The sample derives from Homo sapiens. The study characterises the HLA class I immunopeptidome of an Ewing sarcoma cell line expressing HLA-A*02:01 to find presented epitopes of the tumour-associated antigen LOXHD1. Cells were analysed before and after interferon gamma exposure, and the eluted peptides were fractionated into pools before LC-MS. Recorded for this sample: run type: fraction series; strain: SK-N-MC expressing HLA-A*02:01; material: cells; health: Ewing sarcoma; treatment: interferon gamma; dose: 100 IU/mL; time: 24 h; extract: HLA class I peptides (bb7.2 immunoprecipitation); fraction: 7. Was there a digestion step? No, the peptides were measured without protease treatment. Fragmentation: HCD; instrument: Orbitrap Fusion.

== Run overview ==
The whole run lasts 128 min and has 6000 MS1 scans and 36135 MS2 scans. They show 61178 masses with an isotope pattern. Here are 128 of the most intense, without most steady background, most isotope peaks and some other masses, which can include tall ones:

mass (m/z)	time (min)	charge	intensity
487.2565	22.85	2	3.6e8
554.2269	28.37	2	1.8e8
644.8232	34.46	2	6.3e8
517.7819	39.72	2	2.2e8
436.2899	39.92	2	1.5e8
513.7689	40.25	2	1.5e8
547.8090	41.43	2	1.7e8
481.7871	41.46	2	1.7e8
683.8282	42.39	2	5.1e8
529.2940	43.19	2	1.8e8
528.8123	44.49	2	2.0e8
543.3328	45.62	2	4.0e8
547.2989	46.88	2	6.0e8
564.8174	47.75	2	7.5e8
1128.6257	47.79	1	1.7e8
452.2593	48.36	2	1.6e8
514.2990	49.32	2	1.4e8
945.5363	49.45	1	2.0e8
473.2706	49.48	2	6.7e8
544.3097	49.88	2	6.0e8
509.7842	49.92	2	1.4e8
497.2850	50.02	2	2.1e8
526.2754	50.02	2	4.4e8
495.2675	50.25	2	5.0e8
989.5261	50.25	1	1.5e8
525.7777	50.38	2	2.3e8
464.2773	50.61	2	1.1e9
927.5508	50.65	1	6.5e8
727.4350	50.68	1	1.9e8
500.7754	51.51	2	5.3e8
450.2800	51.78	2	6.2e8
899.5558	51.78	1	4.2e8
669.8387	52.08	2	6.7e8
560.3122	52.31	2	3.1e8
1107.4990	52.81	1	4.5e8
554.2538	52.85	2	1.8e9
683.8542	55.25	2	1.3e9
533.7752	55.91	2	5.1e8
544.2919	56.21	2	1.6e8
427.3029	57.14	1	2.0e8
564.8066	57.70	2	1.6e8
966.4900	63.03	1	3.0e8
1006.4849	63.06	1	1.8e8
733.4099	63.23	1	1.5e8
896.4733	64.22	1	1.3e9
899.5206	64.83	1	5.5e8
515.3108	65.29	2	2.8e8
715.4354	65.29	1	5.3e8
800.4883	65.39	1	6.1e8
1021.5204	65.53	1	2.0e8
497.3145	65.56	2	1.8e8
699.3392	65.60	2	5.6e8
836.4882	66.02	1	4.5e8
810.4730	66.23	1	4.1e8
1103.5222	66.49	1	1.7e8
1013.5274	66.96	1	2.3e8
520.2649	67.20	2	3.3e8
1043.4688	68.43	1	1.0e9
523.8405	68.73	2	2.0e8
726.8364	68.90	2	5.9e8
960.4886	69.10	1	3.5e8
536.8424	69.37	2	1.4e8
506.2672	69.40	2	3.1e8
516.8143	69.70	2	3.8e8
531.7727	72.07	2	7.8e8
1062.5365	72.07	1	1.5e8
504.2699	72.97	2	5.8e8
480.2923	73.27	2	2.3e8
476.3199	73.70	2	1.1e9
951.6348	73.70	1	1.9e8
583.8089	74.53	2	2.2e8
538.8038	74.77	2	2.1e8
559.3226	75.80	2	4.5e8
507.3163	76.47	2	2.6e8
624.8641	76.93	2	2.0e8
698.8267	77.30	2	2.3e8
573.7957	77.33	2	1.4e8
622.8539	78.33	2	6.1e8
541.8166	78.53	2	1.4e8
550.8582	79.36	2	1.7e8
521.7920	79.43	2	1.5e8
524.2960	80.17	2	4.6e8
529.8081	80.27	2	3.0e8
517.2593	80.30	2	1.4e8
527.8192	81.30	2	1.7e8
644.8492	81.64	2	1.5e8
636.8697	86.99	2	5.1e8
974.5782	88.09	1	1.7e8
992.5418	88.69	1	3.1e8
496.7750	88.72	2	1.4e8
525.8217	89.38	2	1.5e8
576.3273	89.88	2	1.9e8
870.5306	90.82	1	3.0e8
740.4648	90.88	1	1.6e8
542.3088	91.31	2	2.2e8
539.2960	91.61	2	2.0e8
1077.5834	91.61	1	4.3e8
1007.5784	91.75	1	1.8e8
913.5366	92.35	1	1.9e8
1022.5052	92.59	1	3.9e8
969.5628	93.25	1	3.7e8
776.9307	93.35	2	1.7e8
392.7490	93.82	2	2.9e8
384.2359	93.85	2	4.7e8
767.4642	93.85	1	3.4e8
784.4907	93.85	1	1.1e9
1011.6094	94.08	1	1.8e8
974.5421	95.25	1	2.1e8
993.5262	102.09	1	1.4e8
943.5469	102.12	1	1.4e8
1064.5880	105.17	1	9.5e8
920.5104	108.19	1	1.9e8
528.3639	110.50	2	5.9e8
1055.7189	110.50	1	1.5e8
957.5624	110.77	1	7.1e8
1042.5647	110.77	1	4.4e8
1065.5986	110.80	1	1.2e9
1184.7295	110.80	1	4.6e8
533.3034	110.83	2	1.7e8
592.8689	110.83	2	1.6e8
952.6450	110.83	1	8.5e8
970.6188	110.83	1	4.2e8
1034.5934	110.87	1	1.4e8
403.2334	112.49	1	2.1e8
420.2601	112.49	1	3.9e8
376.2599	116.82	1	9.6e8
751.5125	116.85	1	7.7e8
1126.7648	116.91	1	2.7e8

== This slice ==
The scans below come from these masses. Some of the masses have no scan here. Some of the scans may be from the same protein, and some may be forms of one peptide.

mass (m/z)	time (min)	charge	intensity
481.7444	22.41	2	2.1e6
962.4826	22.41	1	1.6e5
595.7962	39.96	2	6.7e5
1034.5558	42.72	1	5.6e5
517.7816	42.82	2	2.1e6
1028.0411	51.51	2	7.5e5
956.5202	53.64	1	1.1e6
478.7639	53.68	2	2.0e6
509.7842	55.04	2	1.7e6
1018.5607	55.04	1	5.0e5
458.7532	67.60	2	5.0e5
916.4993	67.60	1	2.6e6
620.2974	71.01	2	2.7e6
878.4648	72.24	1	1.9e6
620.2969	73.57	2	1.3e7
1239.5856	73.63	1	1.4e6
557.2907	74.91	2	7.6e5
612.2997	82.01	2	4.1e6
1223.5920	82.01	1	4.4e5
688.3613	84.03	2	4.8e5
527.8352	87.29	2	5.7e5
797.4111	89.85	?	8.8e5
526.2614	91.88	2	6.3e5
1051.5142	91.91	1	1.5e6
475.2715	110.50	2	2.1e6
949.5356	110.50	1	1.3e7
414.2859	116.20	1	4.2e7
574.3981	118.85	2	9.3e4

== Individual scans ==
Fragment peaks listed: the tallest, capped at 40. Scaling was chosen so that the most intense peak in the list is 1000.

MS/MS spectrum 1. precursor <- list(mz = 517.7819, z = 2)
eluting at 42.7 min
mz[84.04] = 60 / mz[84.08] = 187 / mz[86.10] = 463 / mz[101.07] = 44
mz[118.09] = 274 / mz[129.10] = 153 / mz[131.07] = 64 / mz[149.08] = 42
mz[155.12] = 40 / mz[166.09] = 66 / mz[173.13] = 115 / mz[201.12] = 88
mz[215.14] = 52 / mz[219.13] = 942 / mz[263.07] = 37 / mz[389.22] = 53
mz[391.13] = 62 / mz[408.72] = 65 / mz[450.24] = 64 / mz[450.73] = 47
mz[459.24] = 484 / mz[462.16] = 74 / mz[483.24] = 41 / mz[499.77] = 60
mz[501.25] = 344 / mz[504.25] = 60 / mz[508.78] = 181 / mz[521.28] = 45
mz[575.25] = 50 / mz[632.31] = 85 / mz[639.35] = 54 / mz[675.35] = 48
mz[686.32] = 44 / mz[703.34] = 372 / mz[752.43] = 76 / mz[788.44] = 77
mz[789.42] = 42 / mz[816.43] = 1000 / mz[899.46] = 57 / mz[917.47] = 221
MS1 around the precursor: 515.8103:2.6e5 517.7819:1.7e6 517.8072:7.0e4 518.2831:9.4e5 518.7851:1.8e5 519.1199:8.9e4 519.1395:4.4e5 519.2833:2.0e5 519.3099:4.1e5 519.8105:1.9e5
Fragment ions: y1 (118.09); y2 (219.13); b3 (389.22); b4 (504.25); b5 (632.31); b6 (703.34); b7 (816.43); b7++ (408.72); b8 (917.47); b8++ (459.24); y2-H2O (201.12); b6-CH4SO (639.35); b6-NH3 (686.32); b7-CH4SO (752.43); b8-H2O (899.46); b8-H2O++ (450.24); b8-NH3++ (450.73); a6 (675.35); a7 (788.44); precursor-H2O++ (508.78); internal IT (215.14); internal M[Oxidation]D (263.07); internal M[Oxidation]DQ (391.13); internal M[Oxidation]DQA (462.16); Q-NH3 immonium (84.04); K-NH3 immonium (84.08); L/I immonium (86.10); Q immonium (101.07)
Sequence: KIM[Oxidation]DQAITV (0.99)
From: Propionyl-CoA carboxylase beta chain, mitochondrial (PCCB, P05166)

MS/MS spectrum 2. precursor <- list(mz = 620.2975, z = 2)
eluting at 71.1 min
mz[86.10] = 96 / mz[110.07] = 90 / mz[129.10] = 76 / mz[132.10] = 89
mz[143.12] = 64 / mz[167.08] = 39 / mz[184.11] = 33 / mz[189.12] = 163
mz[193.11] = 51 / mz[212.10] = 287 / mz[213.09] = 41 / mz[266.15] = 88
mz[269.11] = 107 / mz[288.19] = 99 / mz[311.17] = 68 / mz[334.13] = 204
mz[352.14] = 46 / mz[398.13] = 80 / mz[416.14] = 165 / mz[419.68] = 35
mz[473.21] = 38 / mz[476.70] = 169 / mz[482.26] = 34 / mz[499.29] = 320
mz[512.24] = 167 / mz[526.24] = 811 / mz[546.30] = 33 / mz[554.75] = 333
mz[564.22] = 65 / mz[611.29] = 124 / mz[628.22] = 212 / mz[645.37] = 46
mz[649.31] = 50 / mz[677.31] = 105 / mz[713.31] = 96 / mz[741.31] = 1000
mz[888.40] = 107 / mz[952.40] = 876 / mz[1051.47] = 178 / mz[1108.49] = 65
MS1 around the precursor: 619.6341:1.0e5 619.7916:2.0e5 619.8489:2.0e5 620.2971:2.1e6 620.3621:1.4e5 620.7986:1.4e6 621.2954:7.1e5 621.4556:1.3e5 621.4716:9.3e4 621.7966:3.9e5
Fragment ions: y1 (132.10); y2 (189.12); y3 (288.19); y5 (499.29); b2 (269.11); b3 (416.14); b5 (628.22); b6 (741.31); b7++ (419.68); b8 (952.40); b8++ (476.70); b9 (1051.47); b9++ (526.24); b10 (1108.49); b10++ (554.75); y5-NH3 (482.26); b3-CH4SO (352.14); b3-H2O (398.13); b5-CH4SO (564.22); b6-CH4SO (677.31); b8-CH4SO (888.40); a6 (713.31); precursor-H2O++ (611.29); internal PN-CO (184.11); internal PN (212.10); internal PD (213.09); internal PNV (311.17); internal M[Oxidation]PDL (473.21); L/I immonium (86.10); H immonium (110.07)
Sequence: HMM[Oxidation]PDLPNVGL (0.95)
From: Elongator complex protein 3 (ELP3, Q9H9T3)

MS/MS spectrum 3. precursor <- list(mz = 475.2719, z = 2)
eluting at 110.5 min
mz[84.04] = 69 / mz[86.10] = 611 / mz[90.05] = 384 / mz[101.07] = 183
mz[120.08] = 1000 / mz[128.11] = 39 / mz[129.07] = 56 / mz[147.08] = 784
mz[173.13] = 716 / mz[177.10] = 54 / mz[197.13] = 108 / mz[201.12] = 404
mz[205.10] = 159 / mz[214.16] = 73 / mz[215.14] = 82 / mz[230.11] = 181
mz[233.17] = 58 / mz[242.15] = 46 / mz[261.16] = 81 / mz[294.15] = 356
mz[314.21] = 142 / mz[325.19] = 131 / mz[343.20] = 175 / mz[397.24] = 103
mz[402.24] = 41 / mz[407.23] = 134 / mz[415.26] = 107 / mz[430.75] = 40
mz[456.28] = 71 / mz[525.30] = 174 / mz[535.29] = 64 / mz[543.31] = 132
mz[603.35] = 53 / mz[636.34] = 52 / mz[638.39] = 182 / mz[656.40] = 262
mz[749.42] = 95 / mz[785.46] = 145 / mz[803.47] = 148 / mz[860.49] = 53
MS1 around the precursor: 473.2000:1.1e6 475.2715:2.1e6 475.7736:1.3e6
Fragment ions: y1 (90.05); y2 (147.08); y3 (294.15); y4 (407.23); y5 (535.29); y6 (636.34); y7 (749.42); b2 (201.12); b3 (314.21); b4 (415.26); b5 (543.31); b6 (656.40); b7 (803.47); b8 (860.49); y2-H2O (129.07); b4-H2O (397.24); b5-H2O (525.30); b6-H2O (638.39); b7-H2O (785.46); a2 (173.13); internal FG-CO (177.10); internal LT-H2O (197.13); internal FG (205.10); internal QI-CO (214.16); internal LT (215.14); internal TQ (230.11); internal IF-CO (233.17); internal QI (242.15); internal IF (261.16); internal LTQ-H2O (325.19); internal LTQ (343.20); internal ILTQ (456.28); Q-NH3 immonium (84.04); L/I immonium (86.10); Q immonium (101.07); F immonium (120.08)
Sequence: SILTQIFGA (0.99)
From: Kinase D-interacting substrate of 220 kDa (KIDINS220, Q9ULH0)

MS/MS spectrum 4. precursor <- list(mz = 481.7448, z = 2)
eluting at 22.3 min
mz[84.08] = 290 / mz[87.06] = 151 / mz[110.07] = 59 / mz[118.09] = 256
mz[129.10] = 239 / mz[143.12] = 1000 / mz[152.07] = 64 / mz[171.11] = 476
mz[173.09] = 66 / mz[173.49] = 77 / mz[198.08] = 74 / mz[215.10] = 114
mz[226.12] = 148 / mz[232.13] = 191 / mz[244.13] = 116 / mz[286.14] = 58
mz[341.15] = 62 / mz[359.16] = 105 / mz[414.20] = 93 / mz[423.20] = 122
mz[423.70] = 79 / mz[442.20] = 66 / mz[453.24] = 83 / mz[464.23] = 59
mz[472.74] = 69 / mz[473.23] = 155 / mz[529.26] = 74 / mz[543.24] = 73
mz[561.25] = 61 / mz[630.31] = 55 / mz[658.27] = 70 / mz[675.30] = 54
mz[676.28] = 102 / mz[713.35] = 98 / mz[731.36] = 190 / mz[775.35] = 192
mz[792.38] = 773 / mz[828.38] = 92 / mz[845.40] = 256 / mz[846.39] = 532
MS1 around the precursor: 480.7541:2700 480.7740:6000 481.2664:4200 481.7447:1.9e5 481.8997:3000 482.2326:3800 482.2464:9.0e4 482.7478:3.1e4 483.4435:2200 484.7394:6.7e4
Fragment ions: y1 (118.09); y2 (232.13); y7 (792.38); b2 (171.11); b3 (286.14); b5 (529.26); b6 (630.31); b7 (731.36); b8 (845.40); b8++ (423.20); y2-NH3 (215.10); y7-NH3 (775.35); b7-H2O (713.35); b8-NH3 (828.38); b8-H2O++ (414.20); a2 (143.12); precursor-H2O++ (472.74); precursor-NH3++ (473.23); internal DK (244.13); internal DKD (359.16); K-NH3 immonium (84.08); N immonium (87.06)
Sequence: AVDKDTTNV (0.99)
From: Protein fem-1 homolog A (FEM1A, Q9BSK4)

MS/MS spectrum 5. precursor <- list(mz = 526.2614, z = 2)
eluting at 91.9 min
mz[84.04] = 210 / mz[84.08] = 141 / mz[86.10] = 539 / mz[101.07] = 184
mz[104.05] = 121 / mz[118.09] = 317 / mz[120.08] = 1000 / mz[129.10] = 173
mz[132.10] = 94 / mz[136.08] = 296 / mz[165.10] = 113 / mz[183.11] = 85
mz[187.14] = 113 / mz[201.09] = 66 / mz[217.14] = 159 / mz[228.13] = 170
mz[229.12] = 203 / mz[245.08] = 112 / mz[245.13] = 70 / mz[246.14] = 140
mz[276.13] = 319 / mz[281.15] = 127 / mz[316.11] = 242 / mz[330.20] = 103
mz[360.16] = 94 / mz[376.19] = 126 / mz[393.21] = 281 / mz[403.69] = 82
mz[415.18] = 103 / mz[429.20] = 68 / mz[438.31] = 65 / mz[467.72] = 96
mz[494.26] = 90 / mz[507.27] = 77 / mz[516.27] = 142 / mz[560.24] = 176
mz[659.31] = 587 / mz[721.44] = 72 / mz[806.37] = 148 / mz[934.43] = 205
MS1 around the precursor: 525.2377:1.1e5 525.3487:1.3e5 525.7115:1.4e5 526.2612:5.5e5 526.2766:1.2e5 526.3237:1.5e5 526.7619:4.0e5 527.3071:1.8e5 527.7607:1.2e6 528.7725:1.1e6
Fragment ions: y1 (118.09); y2 (246.14); y3 (393.21); b2 (245.13); b3 (360.16); b5 (560.24); b6 (659.31); b7 (806.37); b8 (934.43); y2-H2O (228.13); y2-NH3 (229.12); y3-NH3 (376.19); a2 (217.14); internal EA (201.09); internal DE (245.08); internal FQ (276.13); internal DEA (316.11); internal DEAV (415.18); internal LDEA (429.20); E-H2O immonium (84.04); L/I immonium (86.10); Q immonium (101.07); M immonium (104.05); F immonium (120.08)
Sequence: MLDEAVFQV (0.99)
From: Neuron navigator 1 (NAV1, Q8NEY1)

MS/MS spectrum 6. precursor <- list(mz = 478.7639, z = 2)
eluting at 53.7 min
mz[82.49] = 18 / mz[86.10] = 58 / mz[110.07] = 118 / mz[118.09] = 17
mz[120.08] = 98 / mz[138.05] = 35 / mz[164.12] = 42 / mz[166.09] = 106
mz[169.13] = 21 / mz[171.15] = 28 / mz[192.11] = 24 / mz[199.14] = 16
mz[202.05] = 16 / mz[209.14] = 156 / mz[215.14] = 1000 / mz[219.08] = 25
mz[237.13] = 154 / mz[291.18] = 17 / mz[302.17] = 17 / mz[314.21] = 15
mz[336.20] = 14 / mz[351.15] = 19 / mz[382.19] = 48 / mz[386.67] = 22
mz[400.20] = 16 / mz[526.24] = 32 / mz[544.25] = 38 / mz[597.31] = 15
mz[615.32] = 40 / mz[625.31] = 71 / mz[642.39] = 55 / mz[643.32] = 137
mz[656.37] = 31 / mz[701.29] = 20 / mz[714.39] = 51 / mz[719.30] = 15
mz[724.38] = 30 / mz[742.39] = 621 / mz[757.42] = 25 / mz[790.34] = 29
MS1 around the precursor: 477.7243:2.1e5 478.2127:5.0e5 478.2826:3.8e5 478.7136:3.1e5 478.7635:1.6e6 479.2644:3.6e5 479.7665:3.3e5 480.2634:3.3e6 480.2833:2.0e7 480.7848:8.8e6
Fragment ions: y1 (118.09); y2 (215.14); y3 (314.21); b2 (237.13); b3 (400.20); b5 (544.25); b6 (643.32); b7 (742.39); b3-H2O (382.19); b5-H2O (526.24); b6-H2O (625.31); b7-H2O (724.38); a2 (209.14); a6 (615.32); a7 (714.39); internal VV-CO (171.15); internal VV (199.14); H immonium (110.07)
Sequence: HVYGSVVPV (0.99)
From: Elongator complex protein 3 (ELP3, Q9H9T3)

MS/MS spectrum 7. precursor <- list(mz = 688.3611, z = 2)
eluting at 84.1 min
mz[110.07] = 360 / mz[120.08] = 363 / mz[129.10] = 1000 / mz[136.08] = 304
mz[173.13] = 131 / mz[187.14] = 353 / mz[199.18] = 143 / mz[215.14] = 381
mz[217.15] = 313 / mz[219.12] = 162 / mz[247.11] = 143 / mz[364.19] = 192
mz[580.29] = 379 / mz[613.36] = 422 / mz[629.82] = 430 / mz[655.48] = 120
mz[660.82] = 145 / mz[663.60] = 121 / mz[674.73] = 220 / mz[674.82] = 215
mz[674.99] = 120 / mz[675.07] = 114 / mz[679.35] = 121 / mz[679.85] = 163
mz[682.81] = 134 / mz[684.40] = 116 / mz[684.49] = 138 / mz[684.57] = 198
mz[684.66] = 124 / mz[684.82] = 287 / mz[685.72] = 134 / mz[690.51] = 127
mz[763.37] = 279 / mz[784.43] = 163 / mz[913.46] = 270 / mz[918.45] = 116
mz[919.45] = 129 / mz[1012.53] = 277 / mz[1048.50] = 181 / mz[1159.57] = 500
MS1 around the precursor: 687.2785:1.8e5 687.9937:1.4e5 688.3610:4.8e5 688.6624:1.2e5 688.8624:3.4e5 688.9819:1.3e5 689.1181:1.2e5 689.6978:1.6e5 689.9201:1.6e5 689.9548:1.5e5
Fragment ions: y2 (217.15); y3 (364.19); y7 (763.37); y9 (919.45); y10 (1048.50); b2 (215.14); b6 (613.36); b8 (784.43); b9 (913.46); b10 (1012.53); b11 (1159.57); a2 (187.14); precursor-H2O++ (679.35); precursor-H2O++ 13C (679.85)
Sequence: TLIEGVGNEVM[Oxidation]VV (0.99)
From: Transmembrane and ubiquitin-like domain-containing protein 2 (TMUB2, Q71RG4)

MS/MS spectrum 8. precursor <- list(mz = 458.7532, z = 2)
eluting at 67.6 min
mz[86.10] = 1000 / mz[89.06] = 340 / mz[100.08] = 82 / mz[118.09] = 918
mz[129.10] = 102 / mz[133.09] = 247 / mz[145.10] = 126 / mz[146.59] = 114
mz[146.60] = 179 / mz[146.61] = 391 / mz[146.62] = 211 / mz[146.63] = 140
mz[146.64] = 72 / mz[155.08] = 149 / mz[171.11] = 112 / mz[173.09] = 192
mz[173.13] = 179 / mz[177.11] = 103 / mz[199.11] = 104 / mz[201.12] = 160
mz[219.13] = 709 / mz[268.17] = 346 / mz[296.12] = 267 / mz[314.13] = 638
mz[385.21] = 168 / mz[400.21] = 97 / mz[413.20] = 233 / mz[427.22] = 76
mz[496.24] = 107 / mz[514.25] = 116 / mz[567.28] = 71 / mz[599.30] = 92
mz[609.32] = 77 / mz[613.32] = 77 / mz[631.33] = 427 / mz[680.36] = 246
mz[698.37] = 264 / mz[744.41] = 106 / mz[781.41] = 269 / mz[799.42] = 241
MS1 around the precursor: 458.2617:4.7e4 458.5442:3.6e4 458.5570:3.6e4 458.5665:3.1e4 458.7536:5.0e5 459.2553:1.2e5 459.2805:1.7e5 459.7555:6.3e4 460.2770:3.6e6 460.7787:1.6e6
Fragment ions: y1 (118.09); y2 (219.13); y6 (631.33); y7 (744.41); b2 (173.09); b6 (599.30); b7 (698.37); b8 (799.42); y1-H2O (100.08); y2-H2O (201.12); y6-H2O (613.32); b2-H2O (155.08); b3-H2O (268.17); b7-H2O (680.36); b8-H2O (781.41); a2 (145.10); internal PT-CO (171.11); internal PT (199.11); internal PTD-H2O (296.12); internal PTD (314.13); internal PTDV (413.20); internal LPTD (427.22); internal PTDVT (514.25); L/I immonium (86.10)
Sequence: ATLPTDVTV (0.99)
From: Centromere protein O (CENPO, Q9BU64)

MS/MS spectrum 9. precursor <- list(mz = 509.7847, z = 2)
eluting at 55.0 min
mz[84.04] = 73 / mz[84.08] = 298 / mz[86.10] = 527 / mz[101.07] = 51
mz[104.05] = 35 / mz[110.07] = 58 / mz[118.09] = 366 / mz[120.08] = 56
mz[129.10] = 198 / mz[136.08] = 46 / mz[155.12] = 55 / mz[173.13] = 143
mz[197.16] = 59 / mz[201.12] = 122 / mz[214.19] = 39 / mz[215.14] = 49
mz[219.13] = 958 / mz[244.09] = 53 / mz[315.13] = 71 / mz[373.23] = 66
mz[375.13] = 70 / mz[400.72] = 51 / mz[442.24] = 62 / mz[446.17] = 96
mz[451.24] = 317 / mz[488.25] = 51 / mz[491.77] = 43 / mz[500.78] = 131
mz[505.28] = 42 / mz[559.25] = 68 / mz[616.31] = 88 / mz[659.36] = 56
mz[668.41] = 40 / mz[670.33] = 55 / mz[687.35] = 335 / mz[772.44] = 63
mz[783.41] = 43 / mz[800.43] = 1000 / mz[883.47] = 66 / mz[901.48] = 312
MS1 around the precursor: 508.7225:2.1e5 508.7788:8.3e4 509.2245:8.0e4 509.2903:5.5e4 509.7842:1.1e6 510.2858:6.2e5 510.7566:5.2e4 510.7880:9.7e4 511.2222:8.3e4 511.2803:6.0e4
Relative to scan 1, the neutral mass is about 15.99 Da lighter. The peaks in common include that scan's y1 and y2. Shifted by that mass: that scan's b3 to 373.23, b4 to 488.25, b5 to 616.31, b6 to 687.35, b7 to 800.43.
Fragment ions: y1 (118.09); y2 (219.13); b3 (373.23); b4 (488.25); b5 (616.31); b6 (687.35); b7 (800.43); b7++ (400.72); b8 (901.48); b8++ (451.24); y2-H2O (201.12); b6-NH3 (670.33); b7-NH3 (783.41); b8-H2O (883.47); b8-H2O++ (442.24); a2 (214.19); a6 (659.36); a7 (772.44); precursor-H2O++ (500.78); internal IT (215.14); internal DQ (244.09); internal DQA (315.13); internal MDQ (375.13); internal MDQA (446.17); Q-NH3 immonium (84.04); K-NH3 immonium (84.08); L/I immonium (86.10); Q immonium (101.07); M immonium (104.05)
Sequence: KIMDQAITV (0.99)
From: Propionyl-CoA carboxylase beta chain, mitochondrial (PCCB, P05166)

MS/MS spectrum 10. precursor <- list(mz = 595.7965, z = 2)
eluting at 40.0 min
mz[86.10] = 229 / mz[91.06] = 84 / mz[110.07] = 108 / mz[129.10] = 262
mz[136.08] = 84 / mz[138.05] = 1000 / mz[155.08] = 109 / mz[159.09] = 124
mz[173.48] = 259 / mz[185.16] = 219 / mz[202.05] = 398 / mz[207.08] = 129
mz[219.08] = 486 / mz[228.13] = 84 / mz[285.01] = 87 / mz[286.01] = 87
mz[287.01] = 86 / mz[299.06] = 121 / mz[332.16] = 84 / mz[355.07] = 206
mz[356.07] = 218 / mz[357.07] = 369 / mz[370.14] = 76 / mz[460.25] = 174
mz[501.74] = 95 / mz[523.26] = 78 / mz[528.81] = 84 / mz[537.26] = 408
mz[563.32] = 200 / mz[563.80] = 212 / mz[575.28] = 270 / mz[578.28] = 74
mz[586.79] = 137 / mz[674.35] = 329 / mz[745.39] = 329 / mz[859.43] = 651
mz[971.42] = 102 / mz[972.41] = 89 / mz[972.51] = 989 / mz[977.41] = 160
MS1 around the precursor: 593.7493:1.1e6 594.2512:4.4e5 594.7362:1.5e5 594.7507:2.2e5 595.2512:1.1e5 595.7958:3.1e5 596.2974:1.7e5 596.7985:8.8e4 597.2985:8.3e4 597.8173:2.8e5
Fragment ions: y4 (460.25); y5 (575.28); y6 (674.35); y7 (745.39); y8 (859.43); y9 (972.51); b2 (219.08); b3 (332.16); b9++ (501.74); b10++ (537.26); b2-CH4SO (155.08); precursor-CH4SO++ (563.80); precursor-H2O++ (586.79); internal LN (228.13); L/I immonium (86.10)
Sequence: AM[Oxidation]LNAVDRDAV (0.99)
From: Proteasome subunit beta type-3 (PSMB3, P49720)

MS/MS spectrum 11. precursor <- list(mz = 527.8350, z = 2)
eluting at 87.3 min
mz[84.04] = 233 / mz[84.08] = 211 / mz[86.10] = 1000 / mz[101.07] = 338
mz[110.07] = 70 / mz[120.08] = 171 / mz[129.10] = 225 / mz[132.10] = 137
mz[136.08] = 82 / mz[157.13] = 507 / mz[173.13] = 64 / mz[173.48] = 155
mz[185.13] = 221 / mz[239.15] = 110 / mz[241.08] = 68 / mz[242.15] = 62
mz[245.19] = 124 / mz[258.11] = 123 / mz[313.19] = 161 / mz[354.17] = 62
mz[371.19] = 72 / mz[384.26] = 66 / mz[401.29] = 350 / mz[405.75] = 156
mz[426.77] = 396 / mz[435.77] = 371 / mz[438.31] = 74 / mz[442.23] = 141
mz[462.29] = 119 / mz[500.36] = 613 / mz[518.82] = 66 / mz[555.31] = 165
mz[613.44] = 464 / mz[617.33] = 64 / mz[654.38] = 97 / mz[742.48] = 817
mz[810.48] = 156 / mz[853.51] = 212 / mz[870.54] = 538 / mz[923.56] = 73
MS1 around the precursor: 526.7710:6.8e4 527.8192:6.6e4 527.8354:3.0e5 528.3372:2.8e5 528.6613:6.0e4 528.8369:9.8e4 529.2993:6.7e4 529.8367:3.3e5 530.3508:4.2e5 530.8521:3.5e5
Fragment ions: y1 (132.10); y2 (245.19); y3 (401.29); y4 (500.36); y5 (613.44); y6 (742.48); y7 (870.54); y7++ (435.77); b2 (185.13); b3 (313.19); b4 (442.23); b5 (555.31); b6 (654.38); b7 (810.48); b7++ (405.75); b8 (923.56); b8++ (462.29); y3-NH3 (384.26); y7-NH3 (853.51); y7-H2O++ (426.77); a2 (157.13); internal LQ (242.15); internal QE (258.11); internal LQE (371.19); E-H2O immonium (84.04); L/I immonium (86.10); Q immonium (101.07)
Sequence: ALQEIVRLL (0.99)
From: tRNA (carboxymethyluridine(34)-5-O)-methyltransferase ALKBH8 (ALKBH8, Q96BT7)

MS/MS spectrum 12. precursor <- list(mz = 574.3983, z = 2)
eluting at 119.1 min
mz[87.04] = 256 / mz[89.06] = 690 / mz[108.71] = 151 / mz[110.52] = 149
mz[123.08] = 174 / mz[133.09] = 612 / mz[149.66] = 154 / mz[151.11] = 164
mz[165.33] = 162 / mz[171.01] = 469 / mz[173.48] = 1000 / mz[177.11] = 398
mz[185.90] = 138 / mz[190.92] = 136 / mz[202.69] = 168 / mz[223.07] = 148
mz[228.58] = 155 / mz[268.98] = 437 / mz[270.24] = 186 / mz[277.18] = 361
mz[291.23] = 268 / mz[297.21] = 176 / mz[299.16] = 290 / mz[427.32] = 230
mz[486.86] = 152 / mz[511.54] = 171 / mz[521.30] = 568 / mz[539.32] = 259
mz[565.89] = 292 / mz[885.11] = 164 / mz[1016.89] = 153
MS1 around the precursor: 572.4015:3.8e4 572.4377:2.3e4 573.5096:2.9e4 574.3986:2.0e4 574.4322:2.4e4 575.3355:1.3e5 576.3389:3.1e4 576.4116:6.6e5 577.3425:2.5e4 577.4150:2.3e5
Fragment ions: nothing assigned
Sequence: not identified

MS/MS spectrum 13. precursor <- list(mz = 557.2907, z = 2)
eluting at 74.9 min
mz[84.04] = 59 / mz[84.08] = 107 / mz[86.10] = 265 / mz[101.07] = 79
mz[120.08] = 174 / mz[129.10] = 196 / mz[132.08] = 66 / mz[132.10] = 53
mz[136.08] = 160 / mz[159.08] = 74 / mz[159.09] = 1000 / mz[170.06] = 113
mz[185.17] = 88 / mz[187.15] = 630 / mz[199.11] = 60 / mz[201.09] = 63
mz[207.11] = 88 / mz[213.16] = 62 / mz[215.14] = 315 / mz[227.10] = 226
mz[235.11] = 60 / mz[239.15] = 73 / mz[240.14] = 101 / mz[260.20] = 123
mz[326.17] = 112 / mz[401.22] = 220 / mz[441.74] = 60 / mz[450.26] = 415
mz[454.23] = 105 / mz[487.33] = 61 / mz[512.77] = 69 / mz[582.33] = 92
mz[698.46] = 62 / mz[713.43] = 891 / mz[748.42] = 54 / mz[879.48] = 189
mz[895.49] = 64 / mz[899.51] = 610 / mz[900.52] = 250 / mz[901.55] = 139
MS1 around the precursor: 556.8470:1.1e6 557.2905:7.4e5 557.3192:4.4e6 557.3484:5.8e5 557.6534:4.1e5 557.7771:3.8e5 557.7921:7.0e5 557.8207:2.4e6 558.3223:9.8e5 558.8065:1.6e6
Fragment ions: y7 (879.48); b2 (235.11); b6 (748.42); b7 (895.49); b8++ (512.77); y2-H2O (201.09); a2 (207.11); E-H2O immonium (84.04); L/I immonium (86.10); F immonium (120.08); Y immonium (136.08)
Sequence: YAPRIFFEA (0.98)
From: Ubiquitin carboxyl-terminal hydrolase 38 (USP38, Q8NB14)
Probably mixed in: TLWPEVQKL, charge 2, m/z 557.32; its peaks: y1 (132.10); b2 (215.14); y2 (260.20); b3 (401.22); y4 (487.33); y6 (713.43); y7 (899.51)

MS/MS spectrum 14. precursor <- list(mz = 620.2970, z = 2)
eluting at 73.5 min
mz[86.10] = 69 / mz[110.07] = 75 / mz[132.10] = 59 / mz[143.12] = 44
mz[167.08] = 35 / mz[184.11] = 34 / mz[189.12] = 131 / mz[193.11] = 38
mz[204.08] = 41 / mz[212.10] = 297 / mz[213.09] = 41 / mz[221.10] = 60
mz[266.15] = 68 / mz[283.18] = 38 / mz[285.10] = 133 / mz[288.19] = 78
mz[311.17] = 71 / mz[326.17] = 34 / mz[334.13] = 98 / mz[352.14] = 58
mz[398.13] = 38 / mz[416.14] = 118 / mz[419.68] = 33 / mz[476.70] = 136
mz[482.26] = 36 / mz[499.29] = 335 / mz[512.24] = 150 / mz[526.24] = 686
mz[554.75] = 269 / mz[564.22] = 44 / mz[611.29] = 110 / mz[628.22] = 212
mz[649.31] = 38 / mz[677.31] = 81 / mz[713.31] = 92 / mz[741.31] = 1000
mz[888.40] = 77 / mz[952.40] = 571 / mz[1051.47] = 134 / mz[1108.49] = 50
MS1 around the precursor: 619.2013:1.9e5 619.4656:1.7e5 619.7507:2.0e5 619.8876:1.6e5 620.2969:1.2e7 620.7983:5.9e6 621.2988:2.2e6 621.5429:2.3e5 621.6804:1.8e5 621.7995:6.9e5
Same precursor as scan 2, but 2 min later. A modification may sit on another residue here, which would move the fragments between the two sites. Recurring here: scan 2's b9, b9++, b10, b10++, y1, y2, y3 and y5.
Fragment ions: y1 (132.10); y2 (189.12); y3 (288.19); y5 (499.29); b2 (285.10); b3 (416.14); b5 (628.22); b6 (741.31); b7++ (419.68); b8 (952.40); b8++ (476.70); b9 (1051.47); b9++ (526.24); b10 (1108.49); b10++ (554.75); y5-NH3 (482.26); b2-CH4SO (221.10); b3-CH4SO (352.14); b3-H2O (398.13); b5-CH4SO (564.22); b6-CH4SO (677.31); b8-CH4SO (888.40); a6 (713.31); precursor-H2O++ (611.29); internal PN-CO (184.11); internal PN (212.10); internal PD (213.09); internal PNV (311.17); internal PDL (326.17); L/I immonium (86.10); H immonium (110.07)
Sequence: HM[Oxidation]MPDLPNVGL (0.95)
From: Elongator complex protein 3 (ELP3, Q9H9T3)

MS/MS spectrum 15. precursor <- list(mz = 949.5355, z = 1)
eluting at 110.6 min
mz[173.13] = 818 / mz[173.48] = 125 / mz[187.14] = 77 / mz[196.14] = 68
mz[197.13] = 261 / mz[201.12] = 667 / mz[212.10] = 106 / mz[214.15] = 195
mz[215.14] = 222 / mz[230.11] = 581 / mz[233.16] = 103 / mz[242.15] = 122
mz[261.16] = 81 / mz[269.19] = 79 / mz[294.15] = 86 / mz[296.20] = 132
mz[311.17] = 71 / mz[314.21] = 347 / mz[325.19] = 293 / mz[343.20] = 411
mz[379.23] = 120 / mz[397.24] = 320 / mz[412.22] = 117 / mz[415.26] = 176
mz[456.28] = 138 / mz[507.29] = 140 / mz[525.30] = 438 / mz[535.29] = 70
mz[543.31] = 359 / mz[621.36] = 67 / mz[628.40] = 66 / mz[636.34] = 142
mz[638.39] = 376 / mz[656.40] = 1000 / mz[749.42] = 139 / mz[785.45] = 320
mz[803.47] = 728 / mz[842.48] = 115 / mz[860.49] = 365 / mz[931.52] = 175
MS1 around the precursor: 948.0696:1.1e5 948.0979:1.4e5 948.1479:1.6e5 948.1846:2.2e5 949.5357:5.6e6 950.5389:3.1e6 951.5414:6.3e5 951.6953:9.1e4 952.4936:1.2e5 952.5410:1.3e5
Same neutral mass as scan 3, at another charge and at about the same time. Shared peaks include that scan's b5, b6, b7, b8, y3, y5, y6 and y7.
Fragment ions: y3 (294.15); y5 (535.29); y6 (636.34); y7 (749.42); b2 (201.12); b3 (314.21); b4 (415.26); b5 (543.31); b6 (656.40); b7 (803.47); b8 (860.49); b4-H2O (397.24); b5-H2O (525.30); b6-H2O (638.39); b7-H2O (785.45); b8-H2O (842.48); a2 (173.13); a6 (628.40); precursor-H2O (931.52); internal LT-CO (187.14); internal LT-H2O (197.13); internal TQ-H2O (212.10); internal QI-CO (214.15); internal LT (215.14); internal TQ (230.11); internal IF-CO (233.16); internal QI (242.15); internal IF (261.16); internal LTQ-H2O (325.19); internal LTQ (343.20); internal ILTQ (456.28)
Sequence: SILTQIFGA (0.99)
From: Kinase D-interacting substrate of 220 kDa (KIDINS220, Q9ULH0)

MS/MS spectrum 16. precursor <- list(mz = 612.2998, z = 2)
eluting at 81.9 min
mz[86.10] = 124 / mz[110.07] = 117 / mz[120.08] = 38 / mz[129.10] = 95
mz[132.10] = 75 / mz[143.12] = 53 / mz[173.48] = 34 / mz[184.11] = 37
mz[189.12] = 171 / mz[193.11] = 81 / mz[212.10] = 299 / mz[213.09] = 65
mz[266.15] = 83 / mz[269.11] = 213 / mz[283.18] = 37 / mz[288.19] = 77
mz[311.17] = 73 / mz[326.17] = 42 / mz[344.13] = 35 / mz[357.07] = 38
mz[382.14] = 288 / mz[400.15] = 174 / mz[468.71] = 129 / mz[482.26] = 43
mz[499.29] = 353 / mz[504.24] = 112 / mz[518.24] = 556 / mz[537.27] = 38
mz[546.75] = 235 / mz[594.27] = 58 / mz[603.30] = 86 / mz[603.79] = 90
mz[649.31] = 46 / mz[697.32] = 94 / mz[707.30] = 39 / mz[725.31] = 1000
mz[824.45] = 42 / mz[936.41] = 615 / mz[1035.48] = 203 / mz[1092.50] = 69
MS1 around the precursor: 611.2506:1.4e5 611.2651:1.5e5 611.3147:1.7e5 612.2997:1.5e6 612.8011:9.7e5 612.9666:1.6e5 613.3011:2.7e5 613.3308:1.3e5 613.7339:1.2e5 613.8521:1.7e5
Relative to scan 14, the neutral mass is about 15.99 Da lighter. The peaks in common include scan 14's y1, y2, y3 and y5. Shifted by that mass, divided by the ion's charge: that scan's b2 to 269.11, b3 to 400.15, b6 to 725.31, b8 to 936.41, b8++ to 468.71.
Fragment ions: y1 (132.10); y2 (189.12); y3 (288.19); y5 (499.29); y8 (824.45); b2 (269.11); b3 (400.15); b6 (725.31); b8 (936.41); b8++ (468.71); b9 (1035.48); b9++ (518.24); b10 (1092.50); b10++ (546.75); y5-NH3 (482.26); b3-H2O (382.14); b6-H2O (707.30); a6 (697.32); precursor-H2O++ (603.30); precursor-NH3++ (603.79); internal PN-CO (184.11); internal PN (212.10); internal PD (213.09); internal PNV (311.17); internal PDL (326.17); internal MPD (344.13); internal PDLPN (537.27); L/I immonium (86.10); H immonium (110.07)
Sequence: HMMPDLPNVGL (0.99)
From: Elongator complex protein 3 (ELP3, Q9H9T3)

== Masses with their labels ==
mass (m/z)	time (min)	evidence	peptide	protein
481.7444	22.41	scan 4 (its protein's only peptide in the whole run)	AVDKDTTNV	FEM1A (rests on one peptide)
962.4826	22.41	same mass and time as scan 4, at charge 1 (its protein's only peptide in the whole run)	AVDKDTTNV	FEM1A (rests on one peptide)
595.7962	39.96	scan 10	AM[Oxidation]LNAVDRDAV	PSMB3
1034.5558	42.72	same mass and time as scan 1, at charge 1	KIM[Oxidation]DQAITV	PCCB
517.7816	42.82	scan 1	KIM[Oxidation]DQAITV	PCCB
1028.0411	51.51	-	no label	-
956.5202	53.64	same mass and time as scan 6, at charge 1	HVYGSVVPV	ELP3
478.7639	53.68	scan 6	HVYGSVVPV	ELP3
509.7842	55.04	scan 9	KIMDQAITV	PCCB
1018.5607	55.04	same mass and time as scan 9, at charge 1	KIMDQAITV	PCCB
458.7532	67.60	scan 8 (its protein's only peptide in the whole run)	ATLPTDVTV	CENPO (rests on one peptide)
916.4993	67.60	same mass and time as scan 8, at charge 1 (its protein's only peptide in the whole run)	ATLPTDVTV	CENPO (rests on one peptide)
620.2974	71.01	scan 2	HMM[Oxidation]PDLPNVGL	ELP3
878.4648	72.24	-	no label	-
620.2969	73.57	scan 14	HM[Oxidation]MPDLPNVGL	ELP3
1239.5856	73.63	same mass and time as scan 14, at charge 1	HM[Oxidation]MPDLPNVGL	ELP3
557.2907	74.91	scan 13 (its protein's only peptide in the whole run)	YAPRIFFEA	USP38 (rests on one peptide)
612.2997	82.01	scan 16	HMMPDLPNVGL	ELP3
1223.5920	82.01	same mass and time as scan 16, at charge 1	HMMPDLPNVGL	ELP3
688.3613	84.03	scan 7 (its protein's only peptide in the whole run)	TLIEGVGNEVM[Oxidation]VV	TMUB2 (rests on one peptide)
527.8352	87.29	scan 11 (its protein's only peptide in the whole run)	ALQEIVRLL	ALKBH8 (rests on one peptide)
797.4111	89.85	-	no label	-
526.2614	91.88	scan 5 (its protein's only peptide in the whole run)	MLDEAVFQV	NAV1 (rests on one peptide)
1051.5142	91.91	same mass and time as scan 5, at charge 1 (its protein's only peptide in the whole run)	MLDEAVFQV	NAV1 (rests on one peptide)
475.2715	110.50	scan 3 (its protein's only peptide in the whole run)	SILTQIFGA	KIDINS220 (rests on one peptide)
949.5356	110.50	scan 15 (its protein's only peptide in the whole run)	SILTQIFGA	KIDINS220 (rests on one peptide)
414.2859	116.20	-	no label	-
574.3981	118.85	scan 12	no label	-

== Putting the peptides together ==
- Scans 2, 6, 14 and 16: 2 peptides of Elongator complex protein 3 (ELP3, Q9H9T3). These scans cover residues 284-294 and 476-484 of its 547 residues.